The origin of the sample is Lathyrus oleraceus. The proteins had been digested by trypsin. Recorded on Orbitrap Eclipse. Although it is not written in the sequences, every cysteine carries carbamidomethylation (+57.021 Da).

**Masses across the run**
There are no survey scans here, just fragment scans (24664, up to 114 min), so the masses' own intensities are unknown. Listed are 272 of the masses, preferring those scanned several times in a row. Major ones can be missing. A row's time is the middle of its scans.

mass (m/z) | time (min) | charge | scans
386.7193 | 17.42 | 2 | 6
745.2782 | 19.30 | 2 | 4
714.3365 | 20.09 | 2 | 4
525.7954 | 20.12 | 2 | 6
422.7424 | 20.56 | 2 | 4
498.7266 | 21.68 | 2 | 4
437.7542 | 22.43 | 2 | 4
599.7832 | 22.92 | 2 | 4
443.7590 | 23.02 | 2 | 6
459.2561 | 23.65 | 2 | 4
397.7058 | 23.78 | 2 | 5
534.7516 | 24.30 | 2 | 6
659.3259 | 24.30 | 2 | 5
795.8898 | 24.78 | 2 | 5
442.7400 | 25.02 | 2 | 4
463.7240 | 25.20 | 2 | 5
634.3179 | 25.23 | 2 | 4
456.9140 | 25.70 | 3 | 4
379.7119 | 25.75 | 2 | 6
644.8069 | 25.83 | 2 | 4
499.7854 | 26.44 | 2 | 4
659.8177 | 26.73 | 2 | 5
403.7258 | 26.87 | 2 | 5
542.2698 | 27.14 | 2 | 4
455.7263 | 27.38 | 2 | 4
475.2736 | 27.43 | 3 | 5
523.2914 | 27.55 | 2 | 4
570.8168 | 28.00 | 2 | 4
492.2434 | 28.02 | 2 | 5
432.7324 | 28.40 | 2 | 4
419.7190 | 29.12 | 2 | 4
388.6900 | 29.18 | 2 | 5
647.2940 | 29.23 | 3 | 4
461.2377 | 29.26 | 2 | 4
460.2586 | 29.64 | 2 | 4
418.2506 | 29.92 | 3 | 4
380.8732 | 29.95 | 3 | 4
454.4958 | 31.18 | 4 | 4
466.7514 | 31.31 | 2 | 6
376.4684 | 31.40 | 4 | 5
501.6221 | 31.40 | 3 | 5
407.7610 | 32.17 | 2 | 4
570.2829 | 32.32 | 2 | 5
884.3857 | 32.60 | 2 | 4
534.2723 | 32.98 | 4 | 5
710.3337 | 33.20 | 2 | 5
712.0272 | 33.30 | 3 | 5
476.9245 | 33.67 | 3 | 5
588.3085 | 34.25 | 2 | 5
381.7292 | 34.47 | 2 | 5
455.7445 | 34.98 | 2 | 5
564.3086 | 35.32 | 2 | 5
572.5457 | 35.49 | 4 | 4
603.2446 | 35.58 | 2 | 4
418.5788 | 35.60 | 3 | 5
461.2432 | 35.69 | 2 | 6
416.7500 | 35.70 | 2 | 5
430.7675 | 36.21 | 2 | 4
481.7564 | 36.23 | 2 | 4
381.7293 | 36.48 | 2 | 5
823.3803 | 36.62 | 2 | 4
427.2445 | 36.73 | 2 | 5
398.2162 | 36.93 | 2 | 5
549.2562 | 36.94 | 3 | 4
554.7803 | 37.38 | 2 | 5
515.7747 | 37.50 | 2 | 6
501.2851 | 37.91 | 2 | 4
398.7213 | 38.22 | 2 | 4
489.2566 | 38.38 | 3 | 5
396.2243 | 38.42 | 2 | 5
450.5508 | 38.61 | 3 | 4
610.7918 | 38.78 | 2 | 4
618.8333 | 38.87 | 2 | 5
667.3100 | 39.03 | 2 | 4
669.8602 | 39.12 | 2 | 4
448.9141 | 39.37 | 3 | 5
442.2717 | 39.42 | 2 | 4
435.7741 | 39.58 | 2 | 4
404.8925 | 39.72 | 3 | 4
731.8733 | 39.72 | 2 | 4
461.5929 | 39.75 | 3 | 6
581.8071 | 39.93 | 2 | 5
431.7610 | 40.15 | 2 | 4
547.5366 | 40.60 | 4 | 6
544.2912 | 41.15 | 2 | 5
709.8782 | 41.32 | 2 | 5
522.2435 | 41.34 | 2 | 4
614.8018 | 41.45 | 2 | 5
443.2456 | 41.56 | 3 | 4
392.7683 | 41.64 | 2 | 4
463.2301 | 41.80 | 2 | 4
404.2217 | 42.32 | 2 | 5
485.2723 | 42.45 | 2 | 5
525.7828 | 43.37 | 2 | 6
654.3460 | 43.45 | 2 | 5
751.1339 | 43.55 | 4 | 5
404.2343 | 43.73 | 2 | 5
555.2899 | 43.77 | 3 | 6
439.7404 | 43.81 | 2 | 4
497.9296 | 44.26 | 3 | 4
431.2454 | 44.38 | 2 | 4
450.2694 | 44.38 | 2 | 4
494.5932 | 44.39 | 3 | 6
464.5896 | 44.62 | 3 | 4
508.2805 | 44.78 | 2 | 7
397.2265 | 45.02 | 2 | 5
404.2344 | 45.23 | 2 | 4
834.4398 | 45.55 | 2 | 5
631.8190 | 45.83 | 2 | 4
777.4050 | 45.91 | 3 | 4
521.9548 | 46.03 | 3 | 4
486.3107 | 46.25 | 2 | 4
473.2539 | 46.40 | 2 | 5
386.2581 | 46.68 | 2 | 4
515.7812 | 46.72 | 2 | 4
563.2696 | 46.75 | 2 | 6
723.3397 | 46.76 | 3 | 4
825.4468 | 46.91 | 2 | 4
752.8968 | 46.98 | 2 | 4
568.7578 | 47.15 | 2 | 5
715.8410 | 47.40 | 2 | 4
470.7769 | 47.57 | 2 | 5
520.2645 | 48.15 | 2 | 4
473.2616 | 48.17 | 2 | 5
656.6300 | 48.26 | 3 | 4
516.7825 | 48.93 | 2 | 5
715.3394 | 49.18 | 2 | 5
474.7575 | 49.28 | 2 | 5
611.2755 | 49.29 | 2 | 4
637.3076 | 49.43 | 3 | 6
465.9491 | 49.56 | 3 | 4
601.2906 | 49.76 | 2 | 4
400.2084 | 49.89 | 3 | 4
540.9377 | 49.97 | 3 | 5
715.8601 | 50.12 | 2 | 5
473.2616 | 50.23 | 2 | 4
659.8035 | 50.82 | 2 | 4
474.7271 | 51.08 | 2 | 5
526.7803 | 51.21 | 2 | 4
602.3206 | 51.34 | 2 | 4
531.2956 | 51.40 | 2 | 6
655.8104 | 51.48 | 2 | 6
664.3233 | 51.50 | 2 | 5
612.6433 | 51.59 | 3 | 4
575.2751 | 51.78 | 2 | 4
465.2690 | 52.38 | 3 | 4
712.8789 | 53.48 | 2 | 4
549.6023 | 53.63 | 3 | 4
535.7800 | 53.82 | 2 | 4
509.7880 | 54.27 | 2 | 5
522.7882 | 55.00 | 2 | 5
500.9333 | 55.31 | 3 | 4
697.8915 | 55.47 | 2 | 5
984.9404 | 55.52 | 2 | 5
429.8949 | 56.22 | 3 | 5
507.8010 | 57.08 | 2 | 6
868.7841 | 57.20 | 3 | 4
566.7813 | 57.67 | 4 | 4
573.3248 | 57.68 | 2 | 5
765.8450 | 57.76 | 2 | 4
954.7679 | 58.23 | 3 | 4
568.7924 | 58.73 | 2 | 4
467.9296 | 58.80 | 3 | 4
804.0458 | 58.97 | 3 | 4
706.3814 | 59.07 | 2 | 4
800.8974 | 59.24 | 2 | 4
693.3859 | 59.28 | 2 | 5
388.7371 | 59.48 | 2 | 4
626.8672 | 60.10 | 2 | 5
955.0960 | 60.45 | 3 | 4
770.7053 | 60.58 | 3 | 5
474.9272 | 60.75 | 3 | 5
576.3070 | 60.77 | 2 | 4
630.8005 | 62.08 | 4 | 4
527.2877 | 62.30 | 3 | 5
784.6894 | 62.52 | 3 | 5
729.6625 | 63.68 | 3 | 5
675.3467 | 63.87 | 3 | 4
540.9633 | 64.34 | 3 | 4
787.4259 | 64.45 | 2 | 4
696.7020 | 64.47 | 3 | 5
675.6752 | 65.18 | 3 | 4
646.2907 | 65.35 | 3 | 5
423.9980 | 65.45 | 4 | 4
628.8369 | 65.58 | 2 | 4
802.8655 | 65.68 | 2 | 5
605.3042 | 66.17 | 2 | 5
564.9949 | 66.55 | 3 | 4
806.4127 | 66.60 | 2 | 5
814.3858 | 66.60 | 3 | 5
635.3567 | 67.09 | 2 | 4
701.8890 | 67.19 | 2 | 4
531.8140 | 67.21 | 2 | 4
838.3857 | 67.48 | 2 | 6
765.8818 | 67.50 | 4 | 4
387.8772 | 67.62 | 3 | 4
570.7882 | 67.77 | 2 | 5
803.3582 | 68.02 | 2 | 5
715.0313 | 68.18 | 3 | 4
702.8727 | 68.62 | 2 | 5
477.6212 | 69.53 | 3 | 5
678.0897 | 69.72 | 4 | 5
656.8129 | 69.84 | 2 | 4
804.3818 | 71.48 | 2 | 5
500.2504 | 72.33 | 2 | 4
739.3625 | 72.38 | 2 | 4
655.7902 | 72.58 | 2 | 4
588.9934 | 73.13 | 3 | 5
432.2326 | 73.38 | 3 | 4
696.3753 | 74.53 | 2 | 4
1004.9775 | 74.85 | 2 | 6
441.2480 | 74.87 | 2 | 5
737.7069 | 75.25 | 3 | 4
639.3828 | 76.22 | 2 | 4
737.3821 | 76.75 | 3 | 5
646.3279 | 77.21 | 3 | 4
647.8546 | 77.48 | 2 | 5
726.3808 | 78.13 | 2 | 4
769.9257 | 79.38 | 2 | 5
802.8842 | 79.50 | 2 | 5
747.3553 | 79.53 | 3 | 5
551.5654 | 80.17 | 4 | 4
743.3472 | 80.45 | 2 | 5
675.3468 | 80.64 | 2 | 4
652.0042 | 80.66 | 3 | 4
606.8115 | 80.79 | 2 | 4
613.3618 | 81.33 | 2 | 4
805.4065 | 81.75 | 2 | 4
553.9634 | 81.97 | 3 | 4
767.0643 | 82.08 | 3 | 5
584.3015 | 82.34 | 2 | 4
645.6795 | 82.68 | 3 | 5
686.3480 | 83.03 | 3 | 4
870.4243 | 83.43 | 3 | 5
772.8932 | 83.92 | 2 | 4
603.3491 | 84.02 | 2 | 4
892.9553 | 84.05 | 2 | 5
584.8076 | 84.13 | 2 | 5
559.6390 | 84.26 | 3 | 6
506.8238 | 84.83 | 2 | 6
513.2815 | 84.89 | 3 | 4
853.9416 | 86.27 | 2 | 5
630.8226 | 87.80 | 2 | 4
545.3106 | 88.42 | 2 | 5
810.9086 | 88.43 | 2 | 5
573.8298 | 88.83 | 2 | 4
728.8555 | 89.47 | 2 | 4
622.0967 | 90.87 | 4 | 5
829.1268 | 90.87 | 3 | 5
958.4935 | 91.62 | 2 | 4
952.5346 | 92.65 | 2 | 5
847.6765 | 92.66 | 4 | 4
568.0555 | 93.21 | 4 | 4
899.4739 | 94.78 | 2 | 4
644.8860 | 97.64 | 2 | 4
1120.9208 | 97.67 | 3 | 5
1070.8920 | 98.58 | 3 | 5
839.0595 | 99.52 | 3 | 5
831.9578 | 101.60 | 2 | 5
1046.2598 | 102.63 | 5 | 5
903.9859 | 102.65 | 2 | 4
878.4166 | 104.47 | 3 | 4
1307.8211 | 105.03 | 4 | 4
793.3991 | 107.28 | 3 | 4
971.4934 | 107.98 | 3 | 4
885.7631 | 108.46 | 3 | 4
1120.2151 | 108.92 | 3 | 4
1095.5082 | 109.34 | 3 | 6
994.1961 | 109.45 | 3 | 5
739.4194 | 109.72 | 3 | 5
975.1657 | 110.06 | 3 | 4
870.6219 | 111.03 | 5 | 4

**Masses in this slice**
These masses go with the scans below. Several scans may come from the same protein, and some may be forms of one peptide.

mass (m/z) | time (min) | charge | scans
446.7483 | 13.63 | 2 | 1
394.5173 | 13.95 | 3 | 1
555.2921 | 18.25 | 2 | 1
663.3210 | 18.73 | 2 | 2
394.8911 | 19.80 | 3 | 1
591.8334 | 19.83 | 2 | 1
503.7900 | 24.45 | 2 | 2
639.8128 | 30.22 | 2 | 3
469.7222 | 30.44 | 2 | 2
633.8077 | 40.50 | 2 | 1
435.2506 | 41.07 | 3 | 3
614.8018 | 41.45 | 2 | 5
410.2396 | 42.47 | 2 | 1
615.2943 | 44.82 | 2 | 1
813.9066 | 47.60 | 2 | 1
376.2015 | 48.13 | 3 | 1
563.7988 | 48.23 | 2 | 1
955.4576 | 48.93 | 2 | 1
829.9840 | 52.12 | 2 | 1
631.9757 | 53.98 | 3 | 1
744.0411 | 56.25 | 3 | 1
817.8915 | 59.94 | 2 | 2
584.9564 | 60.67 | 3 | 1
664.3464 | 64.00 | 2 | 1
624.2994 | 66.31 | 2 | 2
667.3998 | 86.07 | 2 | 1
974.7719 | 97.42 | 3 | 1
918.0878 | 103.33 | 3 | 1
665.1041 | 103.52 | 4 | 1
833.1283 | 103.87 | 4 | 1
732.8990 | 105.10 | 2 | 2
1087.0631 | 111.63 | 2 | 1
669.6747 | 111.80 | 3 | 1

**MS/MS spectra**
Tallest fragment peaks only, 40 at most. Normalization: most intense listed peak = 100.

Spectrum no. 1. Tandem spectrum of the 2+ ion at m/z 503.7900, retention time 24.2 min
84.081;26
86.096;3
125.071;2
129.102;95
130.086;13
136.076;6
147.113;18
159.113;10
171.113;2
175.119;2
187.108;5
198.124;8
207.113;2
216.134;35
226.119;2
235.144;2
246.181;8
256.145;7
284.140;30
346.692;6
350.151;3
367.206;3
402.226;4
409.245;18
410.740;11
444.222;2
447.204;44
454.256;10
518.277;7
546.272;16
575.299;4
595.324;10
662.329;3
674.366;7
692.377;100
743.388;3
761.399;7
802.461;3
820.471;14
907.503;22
Possible sequences: {"VSKPWYVK": "very high"}
Identified fragments: y5 (692.377), y1-H2O (129.102), int PWY (447.204), int SK (216.134), int PW (284.140), Imm-K-NH3 (84.081), y7 (907.503), y3 (409.245), y1 (147.113), int PWYV (546.272), y6 (820.471), y1-NH3 (130.086), y6^2+ (410.740), a2 (159.113), y7^2+ (454.256), y4 (595.324), int SK-H2O (198.124), y2 (246.181), b6 (761.399), int PW-CO (256.145), y5^2+ (346.692), Imm-Y (136.076), b2 (187.108), y6-NH3^2+ (402.226), int KPWY (575.299), b6-H2O (743.388), int WY (350.151)

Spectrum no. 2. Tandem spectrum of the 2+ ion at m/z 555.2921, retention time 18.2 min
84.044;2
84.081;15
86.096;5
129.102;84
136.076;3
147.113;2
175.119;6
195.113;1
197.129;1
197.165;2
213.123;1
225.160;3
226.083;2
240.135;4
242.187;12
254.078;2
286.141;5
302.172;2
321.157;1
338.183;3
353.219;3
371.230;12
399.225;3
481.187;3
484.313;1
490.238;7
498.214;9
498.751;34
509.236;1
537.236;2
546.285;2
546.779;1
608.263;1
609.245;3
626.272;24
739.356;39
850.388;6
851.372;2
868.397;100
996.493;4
Possible sequences: {"LKEIQCYR": "very high"}
Identified fragments: y6 (868.397), y5 (739.356), y7^2+ (498.751), y4 (626.272), Imm-K-NH3 (84.081), b3 (371.230), b2 (242.187), y3 (498.214), y7-NH3^2+ (490.238), y6-H2O (850.388), y1 (175.119), Imm-L/I (86.096), y7 (996.493), Imm-Y (136.076), y4-NH3 (609.245), b3-H2O (353.219), b2-NH3 (225.160), y3-NH3 (481.187), y2 (338.183), precursor-H2O^2+ (546.285), y6-NH3 (851.372), Imm-E-H2O (84.044), precursor-NH3^2+ (546.779), b4 (484.313), y2-NH3 (321.157), y4-H2O (608.263)

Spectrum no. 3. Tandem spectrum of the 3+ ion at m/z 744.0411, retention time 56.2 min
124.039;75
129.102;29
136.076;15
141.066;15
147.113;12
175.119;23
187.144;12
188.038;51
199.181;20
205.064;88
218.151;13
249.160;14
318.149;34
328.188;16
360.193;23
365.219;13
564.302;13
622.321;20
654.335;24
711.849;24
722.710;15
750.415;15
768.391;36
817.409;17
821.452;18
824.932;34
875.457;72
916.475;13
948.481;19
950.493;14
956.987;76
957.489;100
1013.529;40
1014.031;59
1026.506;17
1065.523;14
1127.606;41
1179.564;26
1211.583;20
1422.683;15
Possible sequences: {"GM[+15.9949]IYTLLDKNDEAKEQFAK": "very high"}
Identified fragments: y16^2+ M+1 (957.489), b2 (205.064), y16^2+ (956.987), y15^2+ (875.457), y17^2+ M+1 (1014.031), y17^2+ (1013.529), y13^2+ (768.391), y14^2+ (824.932), b3 (318.149), y1-H2O (129.102), y10 (1179.564), y12^2+ (711.849), y11^2+ (654.335), y5 (622.321), y16-NH3^2+ (948.481), y7 (821.452), precursor-CH4SO^3+ (722.710), y6 (750.415), y12 (1422.683), b2-CH4SO (141.066), Imm-Y (136.076), y8 (950.493), y9 (1065.523), y3 (365.219), y2 (218.151), y1 (147.113)

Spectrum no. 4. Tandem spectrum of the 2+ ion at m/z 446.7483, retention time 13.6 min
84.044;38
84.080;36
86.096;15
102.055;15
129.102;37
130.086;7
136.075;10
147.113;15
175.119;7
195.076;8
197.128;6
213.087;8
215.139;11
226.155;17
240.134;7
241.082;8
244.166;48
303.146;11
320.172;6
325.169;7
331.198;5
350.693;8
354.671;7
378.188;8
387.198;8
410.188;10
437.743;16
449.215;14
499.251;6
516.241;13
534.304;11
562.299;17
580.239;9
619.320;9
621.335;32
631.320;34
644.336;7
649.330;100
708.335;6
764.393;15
Possible sequences: {"YRELSPK": "very high"}
Identified fragments: b5 (649.330), y2 (244.166), Imm-E-H2O (84.044), y1-H2O (129.102), Imm-K-NH3 (84.080), b5-H2O (631.320), a5 (621.335), y2-H2O (226.155), b4 (562.299), precursor-H2O^2+ (437.743), y1 (147.113), Imm-L/I (86.096), Imm-E (102.055), b3 (449.215), a4 (534.304), b2-NH3 (303.146), Imm-Y (136.075), y1-NH3 (130.086), b5^2+ (325.169), b2 (320.172), y3 (331.198)

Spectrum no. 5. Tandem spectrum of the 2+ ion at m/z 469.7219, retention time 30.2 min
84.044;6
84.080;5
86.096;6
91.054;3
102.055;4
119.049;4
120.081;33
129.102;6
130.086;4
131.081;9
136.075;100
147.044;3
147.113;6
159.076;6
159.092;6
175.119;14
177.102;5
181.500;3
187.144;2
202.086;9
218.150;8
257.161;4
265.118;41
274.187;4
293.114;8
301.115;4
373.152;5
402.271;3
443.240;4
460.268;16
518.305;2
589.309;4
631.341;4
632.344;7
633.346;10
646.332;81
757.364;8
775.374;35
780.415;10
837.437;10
Possible sequences: {"YEGEWVR": "very high"}
Identified fragments: Imm-Y (136.075), y5 (646.332), a2 (265.118), y6 (775.374), y3 (460.268), y1 (175.119), b2 (293.114), y6-H2O (757.364), Imm-W (159.092), Imm-E-H2O (84.044), int GEW (373.152), y2 (274.187), y2-NH3 (257.161), Imm-E (102.055), y3-NH3 (443.240), y4 (589.309)

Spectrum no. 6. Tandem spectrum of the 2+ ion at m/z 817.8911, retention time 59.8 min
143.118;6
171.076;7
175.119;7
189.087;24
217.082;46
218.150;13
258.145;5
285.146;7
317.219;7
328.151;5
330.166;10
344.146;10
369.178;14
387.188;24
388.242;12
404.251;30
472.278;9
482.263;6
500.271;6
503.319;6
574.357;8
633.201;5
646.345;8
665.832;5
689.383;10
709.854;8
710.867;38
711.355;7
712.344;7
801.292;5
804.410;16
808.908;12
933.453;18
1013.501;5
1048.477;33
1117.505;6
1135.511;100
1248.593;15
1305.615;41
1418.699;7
Possible sequences: {"SELGLSDEDDAVSVAK": "very high"}
Identified fragments: y11 (1135.511), b2 (217.082), y13 (1305.615), y10 (1048.477), y4 (404.251), b4 (387.188), a2 (189.087), y9 (933.453), y8 (804.410), y12 (1248.593), b4-H2O (369.178), y2 (218.150), y7 (689.383), b3 (330.166), a5 (472.278), y6 (574.357), y14^2+ (709.854), y3 (317.219), y14 (1418.699), b5 (500.271), y5 (503.319), b5-H2O (482.263), y11-H2O (1117.505), int GLS (258.145)

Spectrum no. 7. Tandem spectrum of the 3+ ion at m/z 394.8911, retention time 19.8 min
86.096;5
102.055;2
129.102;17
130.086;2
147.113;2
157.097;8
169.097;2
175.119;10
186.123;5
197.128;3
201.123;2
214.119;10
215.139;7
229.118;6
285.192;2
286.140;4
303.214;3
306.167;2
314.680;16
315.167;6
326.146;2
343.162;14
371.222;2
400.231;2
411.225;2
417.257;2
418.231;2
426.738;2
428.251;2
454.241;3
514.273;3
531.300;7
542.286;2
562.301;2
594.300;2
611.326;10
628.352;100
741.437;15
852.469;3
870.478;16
Possible sequences: {"VGGVEIPNNKR": "very high"}
Identified fragments: y5 (628.352), a2 (129.102), y5^2+ (314.680), y7 (870.478), y6 (741.437), int GGVE (343.162), y1 (175.119), y5-NH3 (611.326), b3 (214.119), b2 (157.097), y4 (531.300), int VE (229.118), a3 (186.123), Imm-L/I (86.096), int GVE (286.140), y4-NH3 (514.273), y7-H2O (852.469), int PNNK (454.241), y2 (303.214), y6^2+ (371.222), y3 (417.257), int VE-CO (201.123), y3-NH3 (400.231), Imm-E (102.055), y5-NH3^2+ (306.167), int PNN (326.146), y7-H2O^2+ (426.738)

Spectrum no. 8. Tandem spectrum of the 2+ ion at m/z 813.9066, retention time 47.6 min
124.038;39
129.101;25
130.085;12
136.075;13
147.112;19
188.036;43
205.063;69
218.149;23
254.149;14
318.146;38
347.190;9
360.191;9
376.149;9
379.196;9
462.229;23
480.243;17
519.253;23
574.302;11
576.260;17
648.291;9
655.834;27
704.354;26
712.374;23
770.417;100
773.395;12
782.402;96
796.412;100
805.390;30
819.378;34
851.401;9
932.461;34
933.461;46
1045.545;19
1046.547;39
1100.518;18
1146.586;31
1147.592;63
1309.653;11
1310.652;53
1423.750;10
Relative to scan 3, this peptide measures about 603.30 Da lighter. The peaks in common include scan 3's b2, b3, y1 and y2. Shifted by that mass: that scan's y8 to 347.190 (y3 here), y10 to 576.260 (y5 here), y12 to 819.378 (y7 here).
Possible sequences: {"GM[+15.9949]IYTLLDKNDEAK": "very high"}
Identified fragments: b2 (205.063), b3 (318.146), y7 (819.378), y8 (932.461), y10 (1146.586), precursor-NH3^2+ (805.390), y6 (704.354), y1-H2O (129.101), y2 (218.149), y9 (1045.545), y1 (147.112), y5 (576.260), b3-CH4SO (254.149), Imm-Y (136.075), y1-NH3 (130.085), y11 (1309.653), y3 (347.190)

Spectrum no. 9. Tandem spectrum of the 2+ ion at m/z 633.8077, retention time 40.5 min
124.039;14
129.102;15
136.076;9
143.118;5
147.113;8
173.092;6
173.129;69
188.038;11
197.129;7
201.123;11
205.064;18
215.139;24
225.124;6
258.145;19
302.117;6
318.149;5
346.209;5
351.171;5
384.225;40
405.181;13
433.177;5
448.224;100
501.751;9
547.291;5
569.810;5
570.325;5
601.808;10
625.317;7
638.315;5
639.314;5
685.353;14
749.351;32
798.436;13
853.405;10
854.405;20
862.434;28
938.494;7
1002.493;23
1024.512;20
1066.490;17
Possible sequences: {"SIGM[+15.9949]IDSVPGM[+15.9949]K": "very high"}
Identified fragments: y4 (448.224), a2 (173.129), y4-CH4SO (384.225), y7 (749.351), y8 (862.434), y10-CH4SO (1002.493), b3 (258.145), int GM[+15.9949] (205.064), y10 (1066.490), y1-H2O (129.102), y7-CH4SO (685.353), y8-CH4SO (798.436), b4 (405.181), b2 (201.123), precursor-CH4SO^2+ (601.808), y1 (147.113), int VP (197.129), int PGM[+15.9949] (302.117), int GM[+15.9949]ID (433.177), int IGM[+15.9949] (318.149), y5 (547.291), y3 (351.171), y6-CH4SO (570.325)

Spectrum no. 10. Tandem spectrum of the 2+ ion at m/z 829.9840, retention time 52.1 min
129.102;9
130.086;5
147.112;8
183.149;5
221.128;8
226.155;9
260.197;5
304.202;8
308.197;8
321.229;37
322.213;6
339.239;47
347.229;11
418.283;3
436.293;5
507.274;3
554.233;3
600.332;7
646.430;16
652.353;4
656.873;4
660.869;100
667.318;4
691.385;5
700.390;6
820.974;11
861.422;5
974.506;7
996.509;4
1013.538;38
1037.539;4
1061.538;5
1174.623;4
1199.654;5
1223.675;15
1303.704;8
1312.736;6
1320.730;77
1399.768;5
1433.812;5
Possible sequences: {"KPIPPIPNNNNISIK": "very high"}
Identified fragments: y12^2+ (660.869), y12 (1320.730), b3 (339.239), y9 (1013.538), b3-H2O (321.229), b6 (646.430), y11 (1223.675), precursor-H2O^2+ (820.974), y3 (347.229), b2 (226.155), y1-H2O (129.102), int PIP (308.197), y1 (147.112), y12-NH3 (1303.704), b11^2+ (600.332), b3-NH3 (322.213), b12 (1312.736), b13^2+ (700.390), b4 (436.293), y1-NH3 (130.086), b13 (1399.768), y2 (260.197), b11 (1199.654), b13-H2O^2+ (691.385), y13 (1433.812), int PNNNNI (667.318), y12-NH3^2+ (652.353), b12^2+ (656.873), y9-NH3 (996.509), int PNNNN (554.233), b4-H2O (418.283), y9^2+ (507.274)

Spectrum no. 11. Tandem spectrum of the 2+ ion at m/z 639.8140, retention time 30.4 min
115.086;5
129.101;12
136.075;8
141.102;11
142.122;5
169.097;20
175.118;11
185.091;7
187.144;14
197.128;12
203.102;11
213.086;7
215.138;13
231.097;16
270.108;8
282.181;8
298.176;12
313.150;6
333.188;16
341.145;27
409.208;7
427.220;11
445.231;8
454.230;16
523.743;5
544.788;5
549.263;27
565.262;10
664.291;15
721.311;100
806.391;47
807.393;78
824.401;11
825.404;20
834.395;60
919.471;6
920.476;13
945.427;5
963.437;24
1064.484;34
Possible sequences: {"LTTEIGDTDSAR": "very high"}
Identified fragments: y7 (721.311), y8 (834.395), y10 (1064.484), y5 (549.263), y9 (963.437), y3 (333.188), int TE (231.097), y6 (664.291), a2 (187.144), b2 (215.138), b3-H2O (298.176), b2-H2O (197.128), int TT (203.102), b4-H2O (427.220), y1 (175.118), b4 (445.231), int TE-H2O (213.086), int TT-H2O (185.091), y9-H2O (945.427), y10-H2O^2+ (523.743)

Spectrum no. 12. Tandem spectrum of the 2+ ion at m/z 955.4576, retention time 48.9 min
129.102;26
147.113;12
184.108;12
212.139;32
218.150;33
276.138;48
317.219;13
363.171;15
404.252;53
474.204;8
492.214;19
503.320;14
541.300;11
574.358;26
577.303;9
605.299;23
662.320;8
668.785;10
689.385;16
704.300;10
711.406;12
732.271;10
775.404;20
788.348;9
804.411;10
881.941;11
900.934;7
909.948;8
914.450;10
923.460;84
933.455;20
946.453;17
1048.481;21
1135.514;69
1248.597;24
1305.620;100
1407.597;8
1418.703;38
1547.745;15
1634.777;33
Against scan 6, the neutral mass is about 275.13 Da heavier. The peaks in common include scan 6's y7, y8, y9, y10, y11, y12, y13 and y14. Moved by the same mass: that scan's b2 to 492.214 (b4 here), b3 to 605.299 (b5 here), b4 to 662.320 (b6 here), b5 to 775.404 (b7 here).
Possible sequences: {"M[+15.9949]KSELGLSDEDDAVSVAK": "very high"}
Identified fragments: y13 (1305.620), precursor-CH4SO^2+ (923.460), y11 (1135.514), y4 (404.252), b2 (276.138), y14 (1418.703), y2 (218.150), y16 (1634.777), b2-CH4SO (212.139), y1-H2O (129.102), y6 (574.358), y12 (1248.597), b5 (605.299), y10 (1048.481), y9 (933.455), b7 (775.404), b4 (492.214), precursor-H2O^2+ (946.453), y7 (689.385), y15 (1547.745), b3 (363.171), y5 (503.320), y3 (317.219), b7-CH4SO (711.406), y1 (147.113), y17^2+ (881.941), b5-CH4SO (541.300), y8 (804.411), b13^2+ (704.300), b12^2+ (668.785), a5 (577.303), b15-H2O^2+ (788.348), b13 (1407.597), b6 (662.320), b4-H2O (474.204)

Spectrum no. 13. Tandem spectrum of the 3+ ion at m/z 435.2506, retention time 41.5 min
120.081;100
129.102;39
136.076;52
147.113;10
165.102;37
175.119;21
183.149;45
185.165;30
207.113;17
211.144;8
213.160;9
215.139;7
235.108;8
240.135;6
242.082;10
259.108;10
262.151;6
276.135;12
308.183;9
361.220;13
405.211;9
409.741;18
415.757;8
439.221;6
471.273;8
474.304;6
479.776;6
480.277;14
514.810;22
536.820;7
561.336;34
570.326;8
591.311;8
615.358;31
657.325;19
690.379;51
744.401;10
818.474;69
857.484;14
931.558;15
Possible sequences: {"FQPIKESIVSR": "very high"}
Identified fragments: Imm-F (120.081), y7 (818.474), y6 (690.379), int PI-CO (183.149), y5 (561.336), int IV-CO (185.165), y9^2+ (514.810), y1 (175.119), y7^2+ (409.741), y8 (931.558), y3 (361.220), b2 (276.135), b2-NH3 (259.108), int IV (213.160), int PI (211.144), y10-NH3^2+ (570.326), y2 (262.151), y4 (474.304)

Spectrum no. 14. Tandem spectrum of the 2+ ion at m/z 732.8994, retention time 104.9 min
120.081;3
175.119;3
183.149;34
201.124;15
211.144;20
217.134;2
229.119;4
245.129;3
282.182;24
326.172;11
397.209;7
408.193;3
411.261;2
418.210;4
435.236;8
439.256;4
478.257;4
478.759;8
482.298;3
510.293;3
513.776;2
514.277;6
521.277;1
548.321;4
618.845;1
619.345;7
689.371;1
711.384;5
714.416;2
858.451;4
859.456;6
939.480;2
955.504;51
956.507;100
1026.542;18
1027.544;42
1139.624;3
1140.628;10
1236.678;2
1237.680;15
Possible sequences: {"DLPIAPFYLPYR": "very high"}
Identified fragments: y7 (955.504), int PIA (282.182), y8 (1026.542), a2 (201.124), b3 (326.172), y3 (435.236), y5 (711.384), y4 (548.321), y6 (858.451), y7^2+ (478.257), b2 (229.119), y3-NH3 (418.210), b4 (439.256), int PFY (408.193), b5 (510.293), y1 (175.119), y9 (1139.624), Imm-F (120.081), a5 (482.298), y10 (1236.678), y8^2+ (513.776), a4 (411.261), int PFYL (521.277), int PIAPFY (689.371), y10^2+ (618.845)

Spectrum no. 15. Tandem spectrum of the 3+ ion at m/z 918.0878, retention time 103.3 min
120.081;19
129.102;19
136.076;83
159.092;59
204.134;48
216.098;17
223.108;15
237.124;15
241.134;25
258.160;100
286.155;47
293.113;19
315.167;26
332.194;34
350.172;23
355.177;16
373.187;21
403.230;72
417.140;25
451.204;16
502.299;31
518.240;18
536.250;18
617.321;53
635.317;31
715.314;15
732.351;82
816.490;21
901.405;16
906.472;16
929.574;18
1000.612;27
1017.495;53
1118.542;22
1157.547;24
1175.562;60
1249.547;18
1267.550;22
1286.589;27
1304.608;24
Possible sequences: {"WVSYVFEDGTTYEGTVWDDVAQGK": "very high"}
Identified fragments: a2 (258.160), Imm-Y (136.076), y7 (732.351), y4 (403.230), y11 (1175.562), Imm-W (159.092), y9 (1017.495), y6 (617.321), y2 (204.134), b2 (286.155), y3 (332.194), b5 (635.317), y5 (502.299), y12-H2O (1286.589), y3-NH3 (315.167), int WDD (417.140), y12 (1304.608), y11-H2O (1157.547), int VSY (350.172), y10 (1118.542), b11-H2O (1267.550), b3 (373.187), Imm-F (120.081), int YE (293.113), y1-H2O (129.102), b4 (536.250), b4-H2O (518.240), b3-H2O (355.177), y8-NH3 (901.405), y8-NH3^2+ (451.204)

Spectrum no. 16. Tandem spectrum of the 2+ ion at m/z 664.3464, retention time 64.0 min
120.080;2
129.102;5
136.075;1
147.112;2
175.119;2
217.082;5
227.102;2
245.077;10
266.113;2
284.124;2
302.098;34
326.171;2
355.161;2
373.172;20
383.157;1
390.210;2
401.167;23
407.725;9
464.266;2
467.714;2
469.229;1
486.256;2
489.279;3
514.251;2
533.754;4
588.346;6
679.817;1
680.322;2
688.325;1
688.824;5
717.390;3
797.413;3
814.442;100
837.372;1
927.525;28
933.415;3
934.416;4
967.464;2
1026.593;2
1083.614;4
Possible sequences: {"DEGVIPEVVTNR": "very high"}
Identified fragments: y7 (814.442), b3 (302.098), y8 (927.525), b4 (401.167), a4 (373.172), b2 (245.077), y7^2+ (407.725), y5 (588.346), a2 (217.082), y10 (1083.614), y6 (717.390), y7-NH3 (797.413), y4 (489.279), b5 (514.251), a5 (486.256), int PEV (326.171), int PE (227.102), y1 (175.119), y8^2+ (464.266), y3 (390.210), y9 (1026.593), b4-H2O (383.157)

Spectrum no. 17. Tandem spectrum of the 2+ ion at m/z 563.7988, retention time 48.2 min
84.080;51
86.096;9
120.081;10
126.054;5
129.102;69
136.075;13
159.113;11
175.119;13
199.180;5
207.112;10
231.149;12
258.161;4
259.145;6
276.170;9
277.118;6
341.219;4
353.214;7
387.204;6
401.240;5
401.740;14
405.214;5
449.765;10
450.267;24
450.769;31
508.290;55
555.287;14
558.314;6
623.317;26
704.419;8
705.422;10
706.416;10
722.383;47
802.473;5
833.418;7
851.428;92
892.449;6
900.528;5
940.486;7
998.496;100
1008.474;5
Possible sequences: {"KFEVDGYLR": "very high"}
Identified fragments: y8 (998.496), y7 (851.428), y4 (508.290), Imm-K-NH3 (84.080), y6 (722.383), y5 (623.317), precursor-NH3^2+ (555.287), y1 (175.119), Imm-Y (136.075), Imm-F (120.081), b2 (276.170), Imm-L/I (86.096), y7-H2O (833.418), int FE (277.118), b3-H2O (387.204), b2-NH3 (259.145), b3 (405.214), b2-H2O (258.161)

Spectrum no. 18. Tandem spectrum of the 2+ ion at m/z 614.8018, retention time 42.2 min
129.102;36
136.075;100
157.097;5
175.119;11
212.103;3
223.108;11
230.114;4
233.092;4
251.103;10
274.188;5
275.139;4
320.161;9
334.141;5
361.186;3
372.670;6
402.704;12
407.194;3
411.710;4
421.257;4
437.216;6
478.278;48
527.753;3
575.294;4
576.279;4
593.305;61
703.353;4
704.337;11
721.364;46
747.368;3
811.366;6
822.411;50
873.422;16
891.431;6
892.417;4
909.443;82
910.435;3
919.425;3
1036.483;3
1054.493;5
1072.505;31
Possible sequences: {"GVYSTQDGFVR": "very high"}
Identified fragments: Imm-Y (136.075), y8 (909.443), y5 (593.305), y7 (822.411), y4 (478.278), y6 (721.364), a2 (129.102), y9 (1072.505), y7-H2O^2+ (402.704), y1 (175.119), int YS-CO (223.108), y6-NH3 (704.337), int YS (251.103), b3 (320.161), y8-H2O (891.431), b10 (1054.493), b2 (157.097), y2 (274.188), y5-NH3 (576.279), y8-NH3 (892.417), int TQ (230.114), y5-H2O (575.294), int YS-H2O (233.092), y6-H2O (703.353), y7^2+ (411.710), y3 (421.257), y9-H2O^2+ (527.753), b4 (407.194), b10-H2O (1036.483), y6^2+ (361.186), int TQ-H2O (212.103)

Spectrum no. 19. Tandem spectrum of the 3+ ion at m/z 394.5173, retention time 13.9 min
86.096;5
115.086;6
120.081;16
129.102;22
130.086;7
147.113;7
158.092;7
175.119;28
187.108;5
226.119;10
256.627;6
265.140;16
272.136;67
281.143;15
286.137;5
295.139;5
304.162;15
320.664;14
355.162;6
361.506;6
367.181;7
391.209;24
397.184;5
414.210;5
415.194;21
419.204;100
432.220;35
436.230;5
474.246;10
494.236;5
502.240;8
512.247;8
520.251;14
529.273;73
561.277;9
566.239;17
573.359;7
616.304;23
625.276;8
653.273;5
Possible sequences: {"RDFM[+15.9949]SPQER": "very high"}
Identified fragments: b3 (419.204), y4 (529.273), b2 (272.136), y3 (432.220), y1 (175.119), a3 (391.209), y5 (616.304), y3-NH3 (415.194), b4 (566.239), Imm-F (120.081), y4^2+ (265.140), y2 (304.162), int PQ (226.119), y4-NH3 (512.247), b4-CH4SO (502.240), a5 (625.276), y1-NH3 (158.092), y4-NH3^2+ (256.627), int PQE (355.162), y3-H2O (414.210), b5 (653.273)

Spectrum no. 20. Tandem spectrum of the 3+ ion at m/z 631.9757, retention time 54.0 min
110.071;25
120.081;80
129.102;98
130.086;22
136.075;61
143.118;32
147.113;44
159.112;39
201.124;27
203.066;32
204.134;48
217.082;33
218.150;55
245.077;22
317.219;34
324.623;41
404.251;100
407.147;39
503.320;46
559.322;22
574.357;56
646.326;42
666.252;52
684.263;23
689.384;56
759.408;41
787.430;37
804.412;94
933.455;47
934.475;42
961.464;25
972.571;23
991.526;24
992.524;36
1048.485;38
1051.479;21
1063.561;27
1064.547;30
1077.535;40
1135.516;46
Compared with scan 12, the neutral mass is about 16.00 Da lighter. The peaks in common include that scan's y4, y5, y6, y7, y8, y9, y10 and y11. Shifted by that mass: scan 12's b6 to 646.326, b7 to 759.408.
Possible sequences: {"MKSELGLSDEDDAVSVAK": "very high"}
Identified fragments: y4 (404.251), y1-H2O (129.102), y8 (804.412), y6 (574.357), y7 (689.384), y2 (218.150), y9 (933.455), y11 (1135.516), y5 (503.320), y1 (147.113), b6 (646.326), b7 (759.408), y3^2+ (159.112), y10 (1048.485), y3 (317.219), int SE (217.082), int SD (203.066), y2-NH3 (201.124), b9 (961.464), int DE (245.077), y1-NH3 (130.086)

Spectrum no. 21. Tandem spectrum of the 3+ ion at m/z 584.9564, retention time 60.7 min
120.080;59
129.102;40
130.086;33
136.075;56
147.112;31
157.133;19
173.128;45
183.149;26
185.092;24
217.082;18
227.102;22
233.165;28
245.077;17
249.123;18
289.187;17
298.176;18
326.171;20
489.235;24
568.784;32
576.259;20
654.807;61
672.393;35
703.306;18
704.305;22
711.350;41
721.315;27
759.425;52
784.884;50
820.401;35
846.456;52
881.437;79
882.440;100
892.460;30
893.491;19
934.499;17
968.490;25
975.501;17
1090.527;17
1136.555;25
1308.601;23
Possible sequences: {"TTSPLYDESSSPEVLK": "high"}
Identified fragments: Imm-Y (136.075), y8 (846.456), y7 (759.425), y1-H2O (129.102), y6 (672.393), y1-NH3 (130.086), y1 (147.112), int PLYD (489.235), b2-H2O (185.092), int PEV (326.171), int SPL (298.176), y10 (1090.527), y9 (975.501)

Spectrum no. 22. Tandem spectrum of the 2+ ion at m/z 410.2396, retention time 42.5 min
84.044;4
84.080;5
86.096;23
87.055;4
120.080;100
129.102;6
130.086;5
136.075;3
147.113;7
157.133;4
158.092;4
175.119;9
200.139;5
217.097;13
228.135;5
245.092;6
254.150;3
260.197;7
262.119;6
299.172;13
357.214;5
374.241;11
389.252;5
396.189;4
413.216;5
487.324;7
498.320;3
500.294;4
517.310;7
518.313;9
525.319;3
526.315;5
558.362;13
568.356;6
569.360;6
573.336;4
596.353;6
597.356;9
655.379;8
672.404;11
Possible sequences: {"FNALNIK": "very high"}
Identified fragments: Imm-F (120.080), Imm-L/I (86.096), y5 (558.362), int NAL (299.172), y3 (374.241), y6 (672.404), y6-NH3 (655.379), y2 (260.197), y1 (147.113), y4 (487.324), b2 (262.119), y1-H2O (129.102), b2-NH3 (245.092), int LN-CO (200.139), Imm-K-NH3 (84.080), int LN (228.135), y3-NH3 (357.214), y1-NH3 (130.086), int NALN (413.216), Imm-N (87.055)

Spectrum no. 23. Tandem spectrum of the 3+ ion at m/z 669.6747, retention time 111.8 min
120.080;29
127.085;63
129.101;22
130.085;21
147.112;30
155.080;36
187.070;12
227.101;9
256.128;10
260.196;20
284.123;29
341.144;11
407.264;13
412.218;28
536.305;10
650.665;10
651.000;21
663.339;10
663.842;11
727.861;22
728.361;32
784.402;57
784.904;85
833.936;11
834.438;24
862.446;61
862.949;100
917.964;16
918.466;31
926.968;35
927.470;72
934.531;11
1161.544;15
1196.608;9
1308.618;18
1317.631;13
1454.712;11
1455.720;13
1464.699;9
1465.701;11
Possible sequences: {"GPEGVIEEFDRIEEFLK": "very high"}
Identified fragments: y14^2+ M+1 (862.949), y12^2+ M+1 (784.904), y15^2+ M+1 (927.470), a2 (127.085), y14^2+ (862.446), y12^2+ (784.402), b2 (155.080), y15^2+ (926.968), y11^2+ M+1 (728.361), y15-H2O^2+ M+1 (918.466), y1 (147.112), b3 (284.123), Imm-F (120.080), y1-H2O (129.101), y11^2+ (727.861), y1-NH3 (130.085), y16^3+ M+1 (651.000), y2 (260.196), y15-H2O^2+ (917.964), y11 M+1 (1455.720), y3 (407.264), int EG (187.070), y13^2+ (833.936), y7 (934.531), y10^2+ M+1 (663.842), y11 (1454.712), b4 (341.144), y16^3+ (650.665), a3 (256.128), y4 (536.305), y10^2+ (663.339), int PE (227.101)

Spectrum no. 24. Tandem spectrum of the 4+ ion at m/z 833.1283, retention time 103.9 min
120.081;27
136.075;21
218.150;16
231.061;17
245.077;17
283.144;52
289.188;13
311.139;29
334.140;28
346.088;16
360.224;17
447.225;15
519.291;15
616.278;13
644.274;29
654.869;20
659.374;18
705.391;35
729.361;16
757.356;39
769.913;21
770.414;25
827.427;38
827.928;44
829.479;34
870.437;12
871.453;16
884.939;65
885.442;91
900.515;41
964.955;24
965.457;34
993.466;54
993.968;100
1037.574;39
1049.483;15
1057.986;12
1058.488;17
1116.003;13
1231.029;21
Possible sequences: {"FYFGEILDDDEGCDDETSALHAGIAEVAAAK": "very high"}
Identified fragments: y20^2+ M+1 (993.968), y18^2+ M+1 (885.442), y18^2+ (884.939), y20^2+ (993.466), a2 (283.144), y17^2+ M+1 (827.928), y10 (900.515), y11 (1037.574), b6 (757.356), y17^2+ (827.427), y15^2+ (705.391), y19^2+ M+1 (965.457), y9 (829.479), b2 (311.139), b5 (644.274), int FGE (334.140), Imm-F (120.081), y16^2+ M+1 (770.414), y19^2+ (964.955), Imm-Y (136.075), y16^2+ (769.913), y14^2+ (654.869), y7 (659.374), y21^2+ M+1 (1058.488), y4 (360.224), int DE (245.077), int DD (231.061), y2 (218.150), a6 (729.361), int DDD (346.088), y11^2+ (519.291), y21-NH3^2+ (1049.483), int FGEI (447.225), a5 (616.278), y3 (289.188), b7 (870.437), y21^2+ (1057.986)

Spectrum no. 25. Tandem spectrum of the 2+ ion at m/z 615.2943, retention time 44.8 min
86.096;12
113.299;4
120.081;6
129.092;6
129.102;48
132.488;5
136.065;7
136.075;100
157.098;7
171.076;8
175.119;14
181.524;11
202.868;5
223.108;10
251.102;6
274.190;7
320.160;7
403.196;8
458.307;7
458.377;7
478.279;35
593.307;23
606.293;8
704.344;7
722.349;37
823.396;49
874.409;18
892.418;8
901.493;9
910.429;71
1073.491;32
Compared with scan 18, this peptide measures about 0.99 Da heavier. The peaks in common include scan 18's b2, b3, y1, y2, y4 and y5. Moved by the same mass: that scan's y6 to 722.349, y7 to 823.396, y8 to 910.429, y9 to 1073.491.
Possible sequences: {"GVYSTQ[+0.9840]DGFVR": "very high"}
Identified fragments: Imm-Y (136.075), y8 (910.429), y7 (823.396), a2 (129.102), y6 (722.349), y4 (478.279), y9 (1073.491), y5 (593.307), y1 (175.119), int YS-CO (223.108), y7-H2O^2+ (403.196), y8-H2O (892.418), precursor-H2O^2+ (606.293), b3 (320.160), b2 (157.098), y2 (274.190), y6-H2O (704.344), int YS (251.102), Imm-F (120.081)

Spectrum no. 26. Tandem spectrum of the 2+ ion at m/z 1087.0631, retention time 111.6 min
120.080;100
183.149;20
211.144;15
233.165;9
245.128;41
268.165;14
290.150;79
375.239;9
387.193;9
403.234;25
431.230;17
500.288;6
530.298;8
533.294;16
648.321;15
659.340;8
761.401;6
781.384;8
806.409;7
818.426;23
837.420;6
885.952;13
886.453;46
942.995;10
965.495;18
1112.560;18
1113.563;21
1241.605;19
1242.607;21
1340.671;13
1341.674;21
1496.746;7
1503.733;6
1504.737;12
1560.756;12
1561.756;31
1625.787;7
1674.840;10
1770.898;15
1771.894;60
Possible sequences: {"AAFLPLGYVEFFGIDKEEK": "very high"}
Identified fragments: Imm-F (120.080), b3 (290.150), b4 (403.234), y7 (818.426), y10 M+1 (1242.607), y11 M+1 (1341.674), y9 M+1 (1113.563), int LP-CO (183.149), y10 (1241.605), y9 (1112.560), y8 (965.495), int PLGY (431.230), y4 (533.294), int LP (211.144), y5 (648.321), y15 (1770.898), int PLG (268.165), y15^2+ (885.952), y11 (1340.671), y13 (1560.756), a4 (375.239), int PLGYV (530.298), int PLGYVE (659.340), y6 (761.401), y12 (1503.733), b5 (500.288), y14^2+ (837.420)

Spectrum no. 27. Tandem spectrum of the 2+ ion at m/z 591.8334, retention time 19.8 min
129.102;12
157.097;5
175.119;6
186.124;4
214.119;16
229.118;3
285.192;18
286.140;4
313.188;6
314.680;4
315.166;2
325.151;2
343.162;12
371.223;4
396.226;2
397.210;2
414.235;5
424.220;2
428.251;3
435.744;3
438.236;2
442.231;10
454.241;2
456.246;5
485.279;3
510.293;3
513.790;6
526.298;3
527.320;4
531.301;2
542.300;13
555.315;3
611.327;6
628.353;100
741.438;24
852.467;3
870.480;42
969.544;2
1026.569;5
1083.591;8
Same neutral mass as scan 7, at another charge and at about the same time. Shared peaks include scan 7's b3, y1, y4, y5, y5^2+, y6, y6^2+ and y7.
Possible sequences: {"VGGVEIPNNKR": "very high"}
Identified fragments: y5 (628.353), y7 (870.480), y6 (741.438), a4 (285.192), b3 (214.119), y10^2+ (542.300), int GGVE (343.162), a2 (129.102), b5 (442.231), y10 (1083.591), y9^2+ (513.790), y5-NH3 (611.327), b4 (313.188), y1 (175.119), b2 (157.097), a5 (414.235), y9 (1026.569), a6 (527.320), y5^2+ (314.680), int GVE (286.140), y6^2+ (371.223), a3 (186.124), y7-H2O (852.467), int VE (229.118), y7^2+ (435.744), b6 (555.315), y8^2+ (485.279), y4 (531.301), b5-H2O (424.220), int PNNK (454.241), y8 (969.544)

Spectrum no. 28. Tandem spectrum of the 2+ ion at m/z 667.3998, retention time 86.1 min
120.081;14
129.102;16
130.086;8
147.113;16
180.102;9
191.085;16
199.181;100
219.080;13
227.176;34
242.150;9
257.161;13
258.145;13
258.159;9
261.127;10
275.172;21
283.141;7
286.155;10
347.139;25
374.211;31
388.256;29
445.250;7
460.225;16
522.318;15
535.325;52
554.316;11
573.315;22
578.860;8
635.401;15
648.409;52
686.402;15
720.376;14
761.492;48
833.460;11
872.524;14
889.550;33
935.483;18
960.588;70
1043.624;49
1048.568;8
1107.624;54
Possible sequences: {"LIM[+15.9949]AQILFLQK": "very high"}
Identified fragments: a2 (199.181), y8 (960.588), y9 (1107.624), y4 (535.325), y5 (648.409), y9-CH4SO (1043.624), y6 (761.492), b2 (227.176), y7 (889.550), b3 (374.211), y3 (388.256), int M[+15.9949]AQ (347.139), y2 (275.172), int IM[+15.9949]AQ (460.225), y1 (147.113), y1-H2O (129.102), int M[+15.9949]A-CO (191.085), y9-CH4SO^2+ (522.318), precursor-CH4SO^2+ (635.401), y7-NH3 (872.524), Imm-F (120.081), y2-H2O (257.161), y2-NH3 (258.145), int M[+15.9949]A (219.080), y9^2+ (554.316), int IM[+15.9949] (261.127), int QI (242.150), y1-NH3 (130.086), b4 (445.250)

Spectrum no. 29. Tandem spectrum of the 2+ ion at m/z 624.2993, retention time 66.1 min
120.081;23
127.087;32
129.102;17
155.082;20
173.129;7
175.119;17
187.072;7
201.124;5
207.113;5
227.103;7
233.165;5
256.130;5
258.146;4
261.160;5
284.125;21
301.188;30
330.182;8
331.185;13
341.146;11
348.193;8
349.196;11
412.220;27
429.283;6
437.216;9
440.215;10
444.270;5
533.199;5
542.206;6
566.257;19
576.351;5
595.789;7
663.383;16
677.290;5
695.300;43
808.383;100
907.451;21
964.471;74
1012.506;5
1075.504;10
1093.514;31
Compared with scan 23, this peptide measures about 759.42 Da lighter. The peaks in common include scan 23's b2, b3 and b4. Shifted by that mass: scan 23's y7 to 175.119 (y1 here), y11 to 695.300 (y5 here).
Possible sequences: {"GPEGVIEEFDR": "very high"}
Identified fragments: y6 (808.383), y8 (964.471), y5 (695.300), a2 (127.087), y9 (1093.514), a5 (412.220), Imm-F (120.081), y7 (907.451), b3 (284.125), b2 (155.082), y4 (566.257), y1 (175.119), b4 (341.146), b5 (440.215), y9-H2O (1075.504), y3 (437.216), int EG (187.072), y10^2+ (595.789), int PE (227.103), a3 (256.130), y5-H2O (677.290)

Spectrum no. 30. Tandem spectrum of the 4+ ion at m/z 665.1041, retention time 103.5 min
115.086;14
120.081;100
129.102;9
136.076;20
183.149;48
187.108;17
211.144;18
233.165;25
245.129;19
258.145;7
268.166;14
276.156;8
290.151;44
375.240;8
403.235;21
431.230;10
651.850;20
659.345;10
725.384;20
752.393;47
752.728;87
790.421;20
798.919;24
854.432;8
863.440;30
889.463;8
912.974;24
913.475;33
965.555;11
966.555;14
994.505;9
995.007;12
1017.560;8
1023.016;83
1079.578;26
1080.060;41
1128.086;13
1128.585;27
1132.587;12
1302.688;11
Compared with scan 26, this peptide measures about 484.28 Da heavier. Recurring here: scan 26's b3 and b4. Shifted by that mass, divided by the ion's charge: that scan's y4 to 1017.560 (y8 here), y5 to 1132.587 (y9 here), y7 to 1302.688 (y11 here), y15^2+ to 1128.086 (y19^2+ here).
Possible sequences: {"AAFLPLGYVEFFGIDKEEKNIEK": "very high"}
Identified fragments: Imm-F (120.081), y19^3+ M+1 (752.728), y17^2+ (1023.016), int LP-CO (183.149), y19^3+ (752.393), b3 (290.151), y15^2+ M+1 (913.475), y14^2+ (863.440), y19^2+ M+1 (1128.585), y15^2+ (912.974), y13^2+ (798.919), b4 (403.235), y12^2+ (725.384), y11^2+ (651.850), Imm-Y (136.076), int LP (211.144), a2 (115.086), int PLG (268.166), y19^2+ (1128.086), y9 (1132.587), y16^2+ M+1 (995.007), y11 (1302.688), int PLGY (431.230), int PLGYVE (659.345), y1-H2O (129.102), y16^2+ (994.505), y7 (889.463), y2 (276.156), y8 (1017.560), a4 (375.240), y14-H2O^2+ (854.432), y2-H2O (258.145)

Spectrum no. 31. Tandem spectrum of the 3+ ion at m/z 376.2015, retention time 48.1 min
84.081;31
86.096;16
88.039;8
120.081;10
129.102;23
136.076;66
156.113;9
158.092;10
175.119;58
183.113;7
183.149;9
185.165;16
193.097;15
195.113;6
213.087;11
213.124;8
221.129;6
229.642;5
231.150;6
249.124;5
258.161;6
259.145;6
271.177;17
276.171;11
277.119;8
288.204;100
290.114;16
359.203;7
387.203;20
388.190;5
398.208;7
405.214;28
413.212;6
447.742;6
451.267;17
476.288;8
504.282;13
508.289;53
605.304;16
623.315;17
The same neutral mass as scan 17, at another charge and at about the same time. The peaks in common include scan 17's b2, b3, y1, y4 and y5.
Possible sequences: {"KFEVDGYLR": "very high"}
Identified fragments: y2 (288.204), Imm-Y (136.076), y1 (175.119), y4 (508.289), Imm-K-NH3 (84.081), b3 (405.214), b3-H2O (387.203), y3 (451.267), y5 (623.315), y2-NH3 (271.177), Imm-L/I (86.096), y5-H2O (605.304), b4 (504.282), b2 (276.171), y1-NH3 (158.092), Imm-F (120.081), a4 (476.288), Imm-D (88.039), int FE (277.119), b2-H2O (258.161), b2-NH3 (259.145), b3-NH3 (388.190), int FE-CO (249.124)

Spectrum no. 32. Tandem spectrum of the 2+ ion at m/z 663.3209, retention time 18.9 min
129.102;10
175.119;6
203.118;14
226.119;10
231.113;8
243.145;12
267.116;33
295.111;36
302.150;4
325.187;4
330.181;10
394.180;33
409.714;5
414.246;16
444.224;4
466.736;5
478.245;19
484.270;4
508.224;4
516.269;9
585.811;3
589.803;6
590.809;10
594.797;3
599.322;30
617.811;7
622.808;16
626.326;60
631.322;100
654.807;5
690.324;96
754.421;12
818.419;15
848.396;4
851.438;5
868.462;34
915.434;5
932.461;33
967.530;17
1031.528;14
Possible sequences: {"M[+15.9949]FVNKPDGM[+15.9949]VR": "very high"}
Identified fragments: precursor-CH4SO^2+ (631.322), y6 (690.324), y6-CH4SO (626.326), b2 (295.111), y8-CH4SO (868.462), a2 (267.116), y8 (932.461), b3 (394.180), y4 (478.245), y9-CH4SO (967.530), y4-CH4SO (414.246), y7 (818.419), y9 (1031.528), int NK (243.145), y7-CH4SO (754.421), b3-CH4SO (330.181), y9^2+ (516.269), b2-CH4SO (231.113), y1 (175.119), y10^2+ (589.803), y8^2+ (466.736), precursor-NH3^2+ (654.807), y8-NH3 (915.434), y7^2+ (409.714), y9-CH4SO^2+ (484.270), b7 (848.396), b4 (508.224), b4-CH4SO (444.224)

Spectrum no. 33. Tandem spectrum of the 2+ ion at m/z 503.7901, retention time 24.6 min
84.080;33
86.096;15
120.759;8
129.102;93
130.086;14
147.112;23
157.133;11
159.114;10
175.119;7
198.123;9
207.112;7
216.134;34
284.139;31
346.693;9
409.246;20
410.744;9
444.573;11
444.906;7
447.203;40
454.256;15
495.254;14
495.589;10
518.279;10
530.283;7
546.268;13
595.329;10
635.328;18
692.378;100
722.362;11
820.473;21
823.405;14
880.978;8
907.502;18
The same precursor as scan 1 and at about the same time. The peaks in common include that scan's y3, y4, y5, y5^2+, y6, y6^2+, y7 and y7^2+.
Possible sequences: {"VSKPWYVK": "very high"}
Identified fragments: y5 (692.378), y1-H2O (129.102), int PWY (447.203), Imm-K-NH3 (84.080), y1 (147.112), y6 (820.473), y3 (409.246), y7 (907.502), y7^2+ (454.256), y1-NH3 (130.086), int PWYV (546.268), a2 (159.114), y4 (595.329), y5^2+ (346.693), y6^2+ (410.744)

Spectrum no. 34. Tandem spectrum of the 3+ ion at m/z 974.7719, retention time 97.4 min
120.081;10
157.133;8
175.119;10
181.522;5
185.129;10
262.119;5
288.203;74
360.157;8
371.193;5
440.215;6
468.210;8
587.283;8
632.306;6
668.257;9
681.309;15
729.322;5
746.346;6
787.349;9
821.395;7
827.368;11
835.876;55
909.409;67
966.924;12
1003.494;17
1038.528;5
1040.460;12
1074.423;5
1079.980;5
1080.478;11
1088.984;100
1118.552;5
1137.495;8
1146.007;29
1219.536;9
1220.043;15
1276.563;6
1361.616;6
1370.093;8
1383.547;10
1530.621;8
Possible sequences: {"LAADNFNPFDFPPDNEDWREEDLR": "very high"}
Identified fragments: y17^2+ (1088.984), y2 (288.203), y14^2+ (909.409), y13^2+ (835.876), y18^2+ (1146.007), y7 (1003.494), y19^2+ M+1 (1220.043), y10^2+ (681.309), y16^2+ (1040.460), y15^2+ (966.924), y17-NH3^2+ (1080.478), y13-NH3^2+ (827.368), y1 (175.119), b2 (185.129), Imm-F (120.081), y12^2+ (787.349), int PPDNED (668.257), y19^2+ (1219.536), int PFD (360.157), a2 (157.133), y18-NH3^2+ (1137.495), b5-NH3 (468.210), b6 (632.306), y10 (1361.616), y20^2+ (1276.563), b7 (746.346), y17-H2O^2+ (1079.980), int NF (262.119), b7-NH3 (729.322), b4 (371.193)

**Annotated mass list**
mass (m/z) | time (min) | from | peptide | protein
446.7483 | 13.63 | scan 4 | YRELSPK | Protein SLOW GREEN 1, chloroplastic (A0A9D4ZX40)
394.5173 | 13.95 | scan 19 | RDFM[+15.9949]SPQER | Protein TIC 100 (A0A9D4X3G5)
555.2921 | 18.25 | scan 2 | LKEIQCYR | Ribosomal 40S subunit protein S13 (A0A9D4WRP5)
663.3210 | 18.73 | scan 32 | M[+15.9949]FVNKPDGM[+15.9949]VR | Protein TIC 100 (A0A9D4X3G5)
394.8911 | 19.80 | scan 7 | VGGVEIPNNKR | Ribosomal 40S subunit protein S13 (A0A9D4WRP5)
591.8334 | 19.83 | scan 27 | VGGVEIPNNKR | Ribosomal 40S subunit protein S13 (A0A9D4WRP5)
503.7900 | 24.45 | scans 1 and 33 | VSKPWYVK | Protein TIC 100 (A0A9D4X3G5)
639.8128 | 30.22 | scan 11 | LTTEIGDTDSAR | Protein SLOW GREEN 1, chloroplastic (A0A9D4ZX40)
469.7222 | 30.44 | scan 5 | YEGEWVR | Protein TIC 100 (A0A9D4X3G5)
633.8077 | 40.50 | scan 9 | SIGM[+15.9949]IDSVPGM[+15.9949]K | THI1
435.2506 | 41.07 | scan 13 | FQPIKESIVSR | THI1
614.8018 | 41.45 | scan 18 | GVYSTQDGFVR | Protein TIC 100 (A0A9D4X3G5)
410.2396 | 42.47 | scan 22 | FNALNIK | Ribosomal 40S subunit protein S13 (A0A9D4WRP5)
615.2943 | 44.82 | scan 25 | GVYSTQ[+0.9840]DGFVR | Protein TIC 100 (A0A9D4X3G5)
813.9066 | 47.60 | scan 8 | GM[+15.9949]IYTLLDKNDEAK | Protein SLOW GREEN 1, chloroplastic (A0A9D4ZX40)
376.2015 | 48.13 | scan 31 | KFEVDGYLR | Protein SLOW GREEN 1, chloroplastic (A0A9D4ZX40)
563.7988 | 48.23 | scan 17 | KFEVDGYLR | Protein SLOW GREEN 1, chloroplastic (A0A9D4ZX40)
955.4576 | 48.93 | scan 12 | M[+15.9949]KSELGLSDEDDAVSVAK | Protein TIC 100 (A0A9D4X3G5)
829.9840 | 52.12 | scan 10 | KPIPPIPNNNNISIK | Protein TIC 100 (A0A9D4X3G5)
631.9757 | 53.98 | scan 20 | MKSELGLSDEDDAVSVAK | Protein TIC 100 (A0A9D4X3G5)
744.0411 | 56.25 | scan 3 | GM[+15.9949]IYTLLDKNDEAKEQFAK | Protein SLOW GREEN 1, chloroplastic (A0A9D4ZX40)
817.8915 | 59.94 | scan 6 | SELGLSDEDDAVSVAK | Protein TIC 100 (A0A9D4X3G5)
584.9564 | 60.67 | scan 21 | TTSPLYDESSSPEVLK | Protein SLOW GREEN 1, chloroplastic (A0A9D4ZX40)
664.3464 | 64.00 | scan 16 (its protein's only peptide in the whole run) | DEGVIPEVVTNR | Protein PAM68, chloroplastic (A0A9D4YFZ6) (rests on one peptide)
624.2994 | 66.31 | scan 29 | GPEGVIEEFDR | Protein TIC 100 (A0A9D4X3G5)
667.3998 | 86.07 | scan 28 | LIM[+15.9949]AQILFLQK | Protein SLOW GREEN 1, chloroplastic (A0A9D4ZX40)
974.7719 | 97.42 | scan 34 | LAADNFNPFDFPPDNEDWREEDLR | Protein TIC 100 (A0A9D4X3G5)
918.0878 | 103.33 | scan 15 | WVSYVFEDGTTYEGTVWDDVAQGK | Protein TIC 100 (A0A9D4X3G5)
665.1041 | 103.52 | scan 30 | AAFLPLGYVEFFGIDKEEKNIEK | Protein TIC 100 (A0A9D4X3G5)
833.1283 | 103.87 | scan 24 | FYFGEILDDDEGCDDETSALHAGIAEVAAAK | Protein TIC 100 (A0A9D4X3G5)
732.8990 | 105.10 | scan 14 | DLPIAPFYLPYR | Protein TIC 100 (A0A9D4X3G5)
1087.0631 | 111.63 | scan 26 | AAFLPLGYVEFFGIDKEEK | Protein TIC 100 (A0A9D4X3G5)
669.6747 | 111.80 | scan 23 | GPEGVIEEFDRIEEFLK | Protein TIC 100 (A0A9D4X3G5)

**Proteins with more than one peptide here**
- Scans 1, 5, 6, 10, 12, 14, 15, 18, 19, 20, 23, 24, 25, 26, 29, 30, 32, 33 and 34: 16 peptides of Protein TIC 100 (KIW84_057159, A0A9D4X3G5). These scans cover residues 89-112, 149-234, 271-279, 348-378, 381-391, 537-567 and 619-636 of its 829 residues.
- Scans 2, 7, 22 and 27: 3 peptides of Ribosomal 40S subunit protein S13 (KIW84_053920, A0A9D4WRP5). These scans cover residues 47-57, 114-120 and 122-129 of its 164 residues.
- Scans 3, 4, 8, 11, 17, 21, 28 and 31: 7 peptides of Protein SLOW GREEN 1, chloroplastic (KIW84_072198, A0A9D4ZX40). These scans cover residues 134-149, 188-199, 257-267 and 294-328 of its 342 residues.
- Scans 9 and 13: 2 peptides of Thiamine thiazole synthase, chloroplastic (THI1, A0A9D4WFD5). These scans cover residues 61-71 and 250-261 of its 353 residues.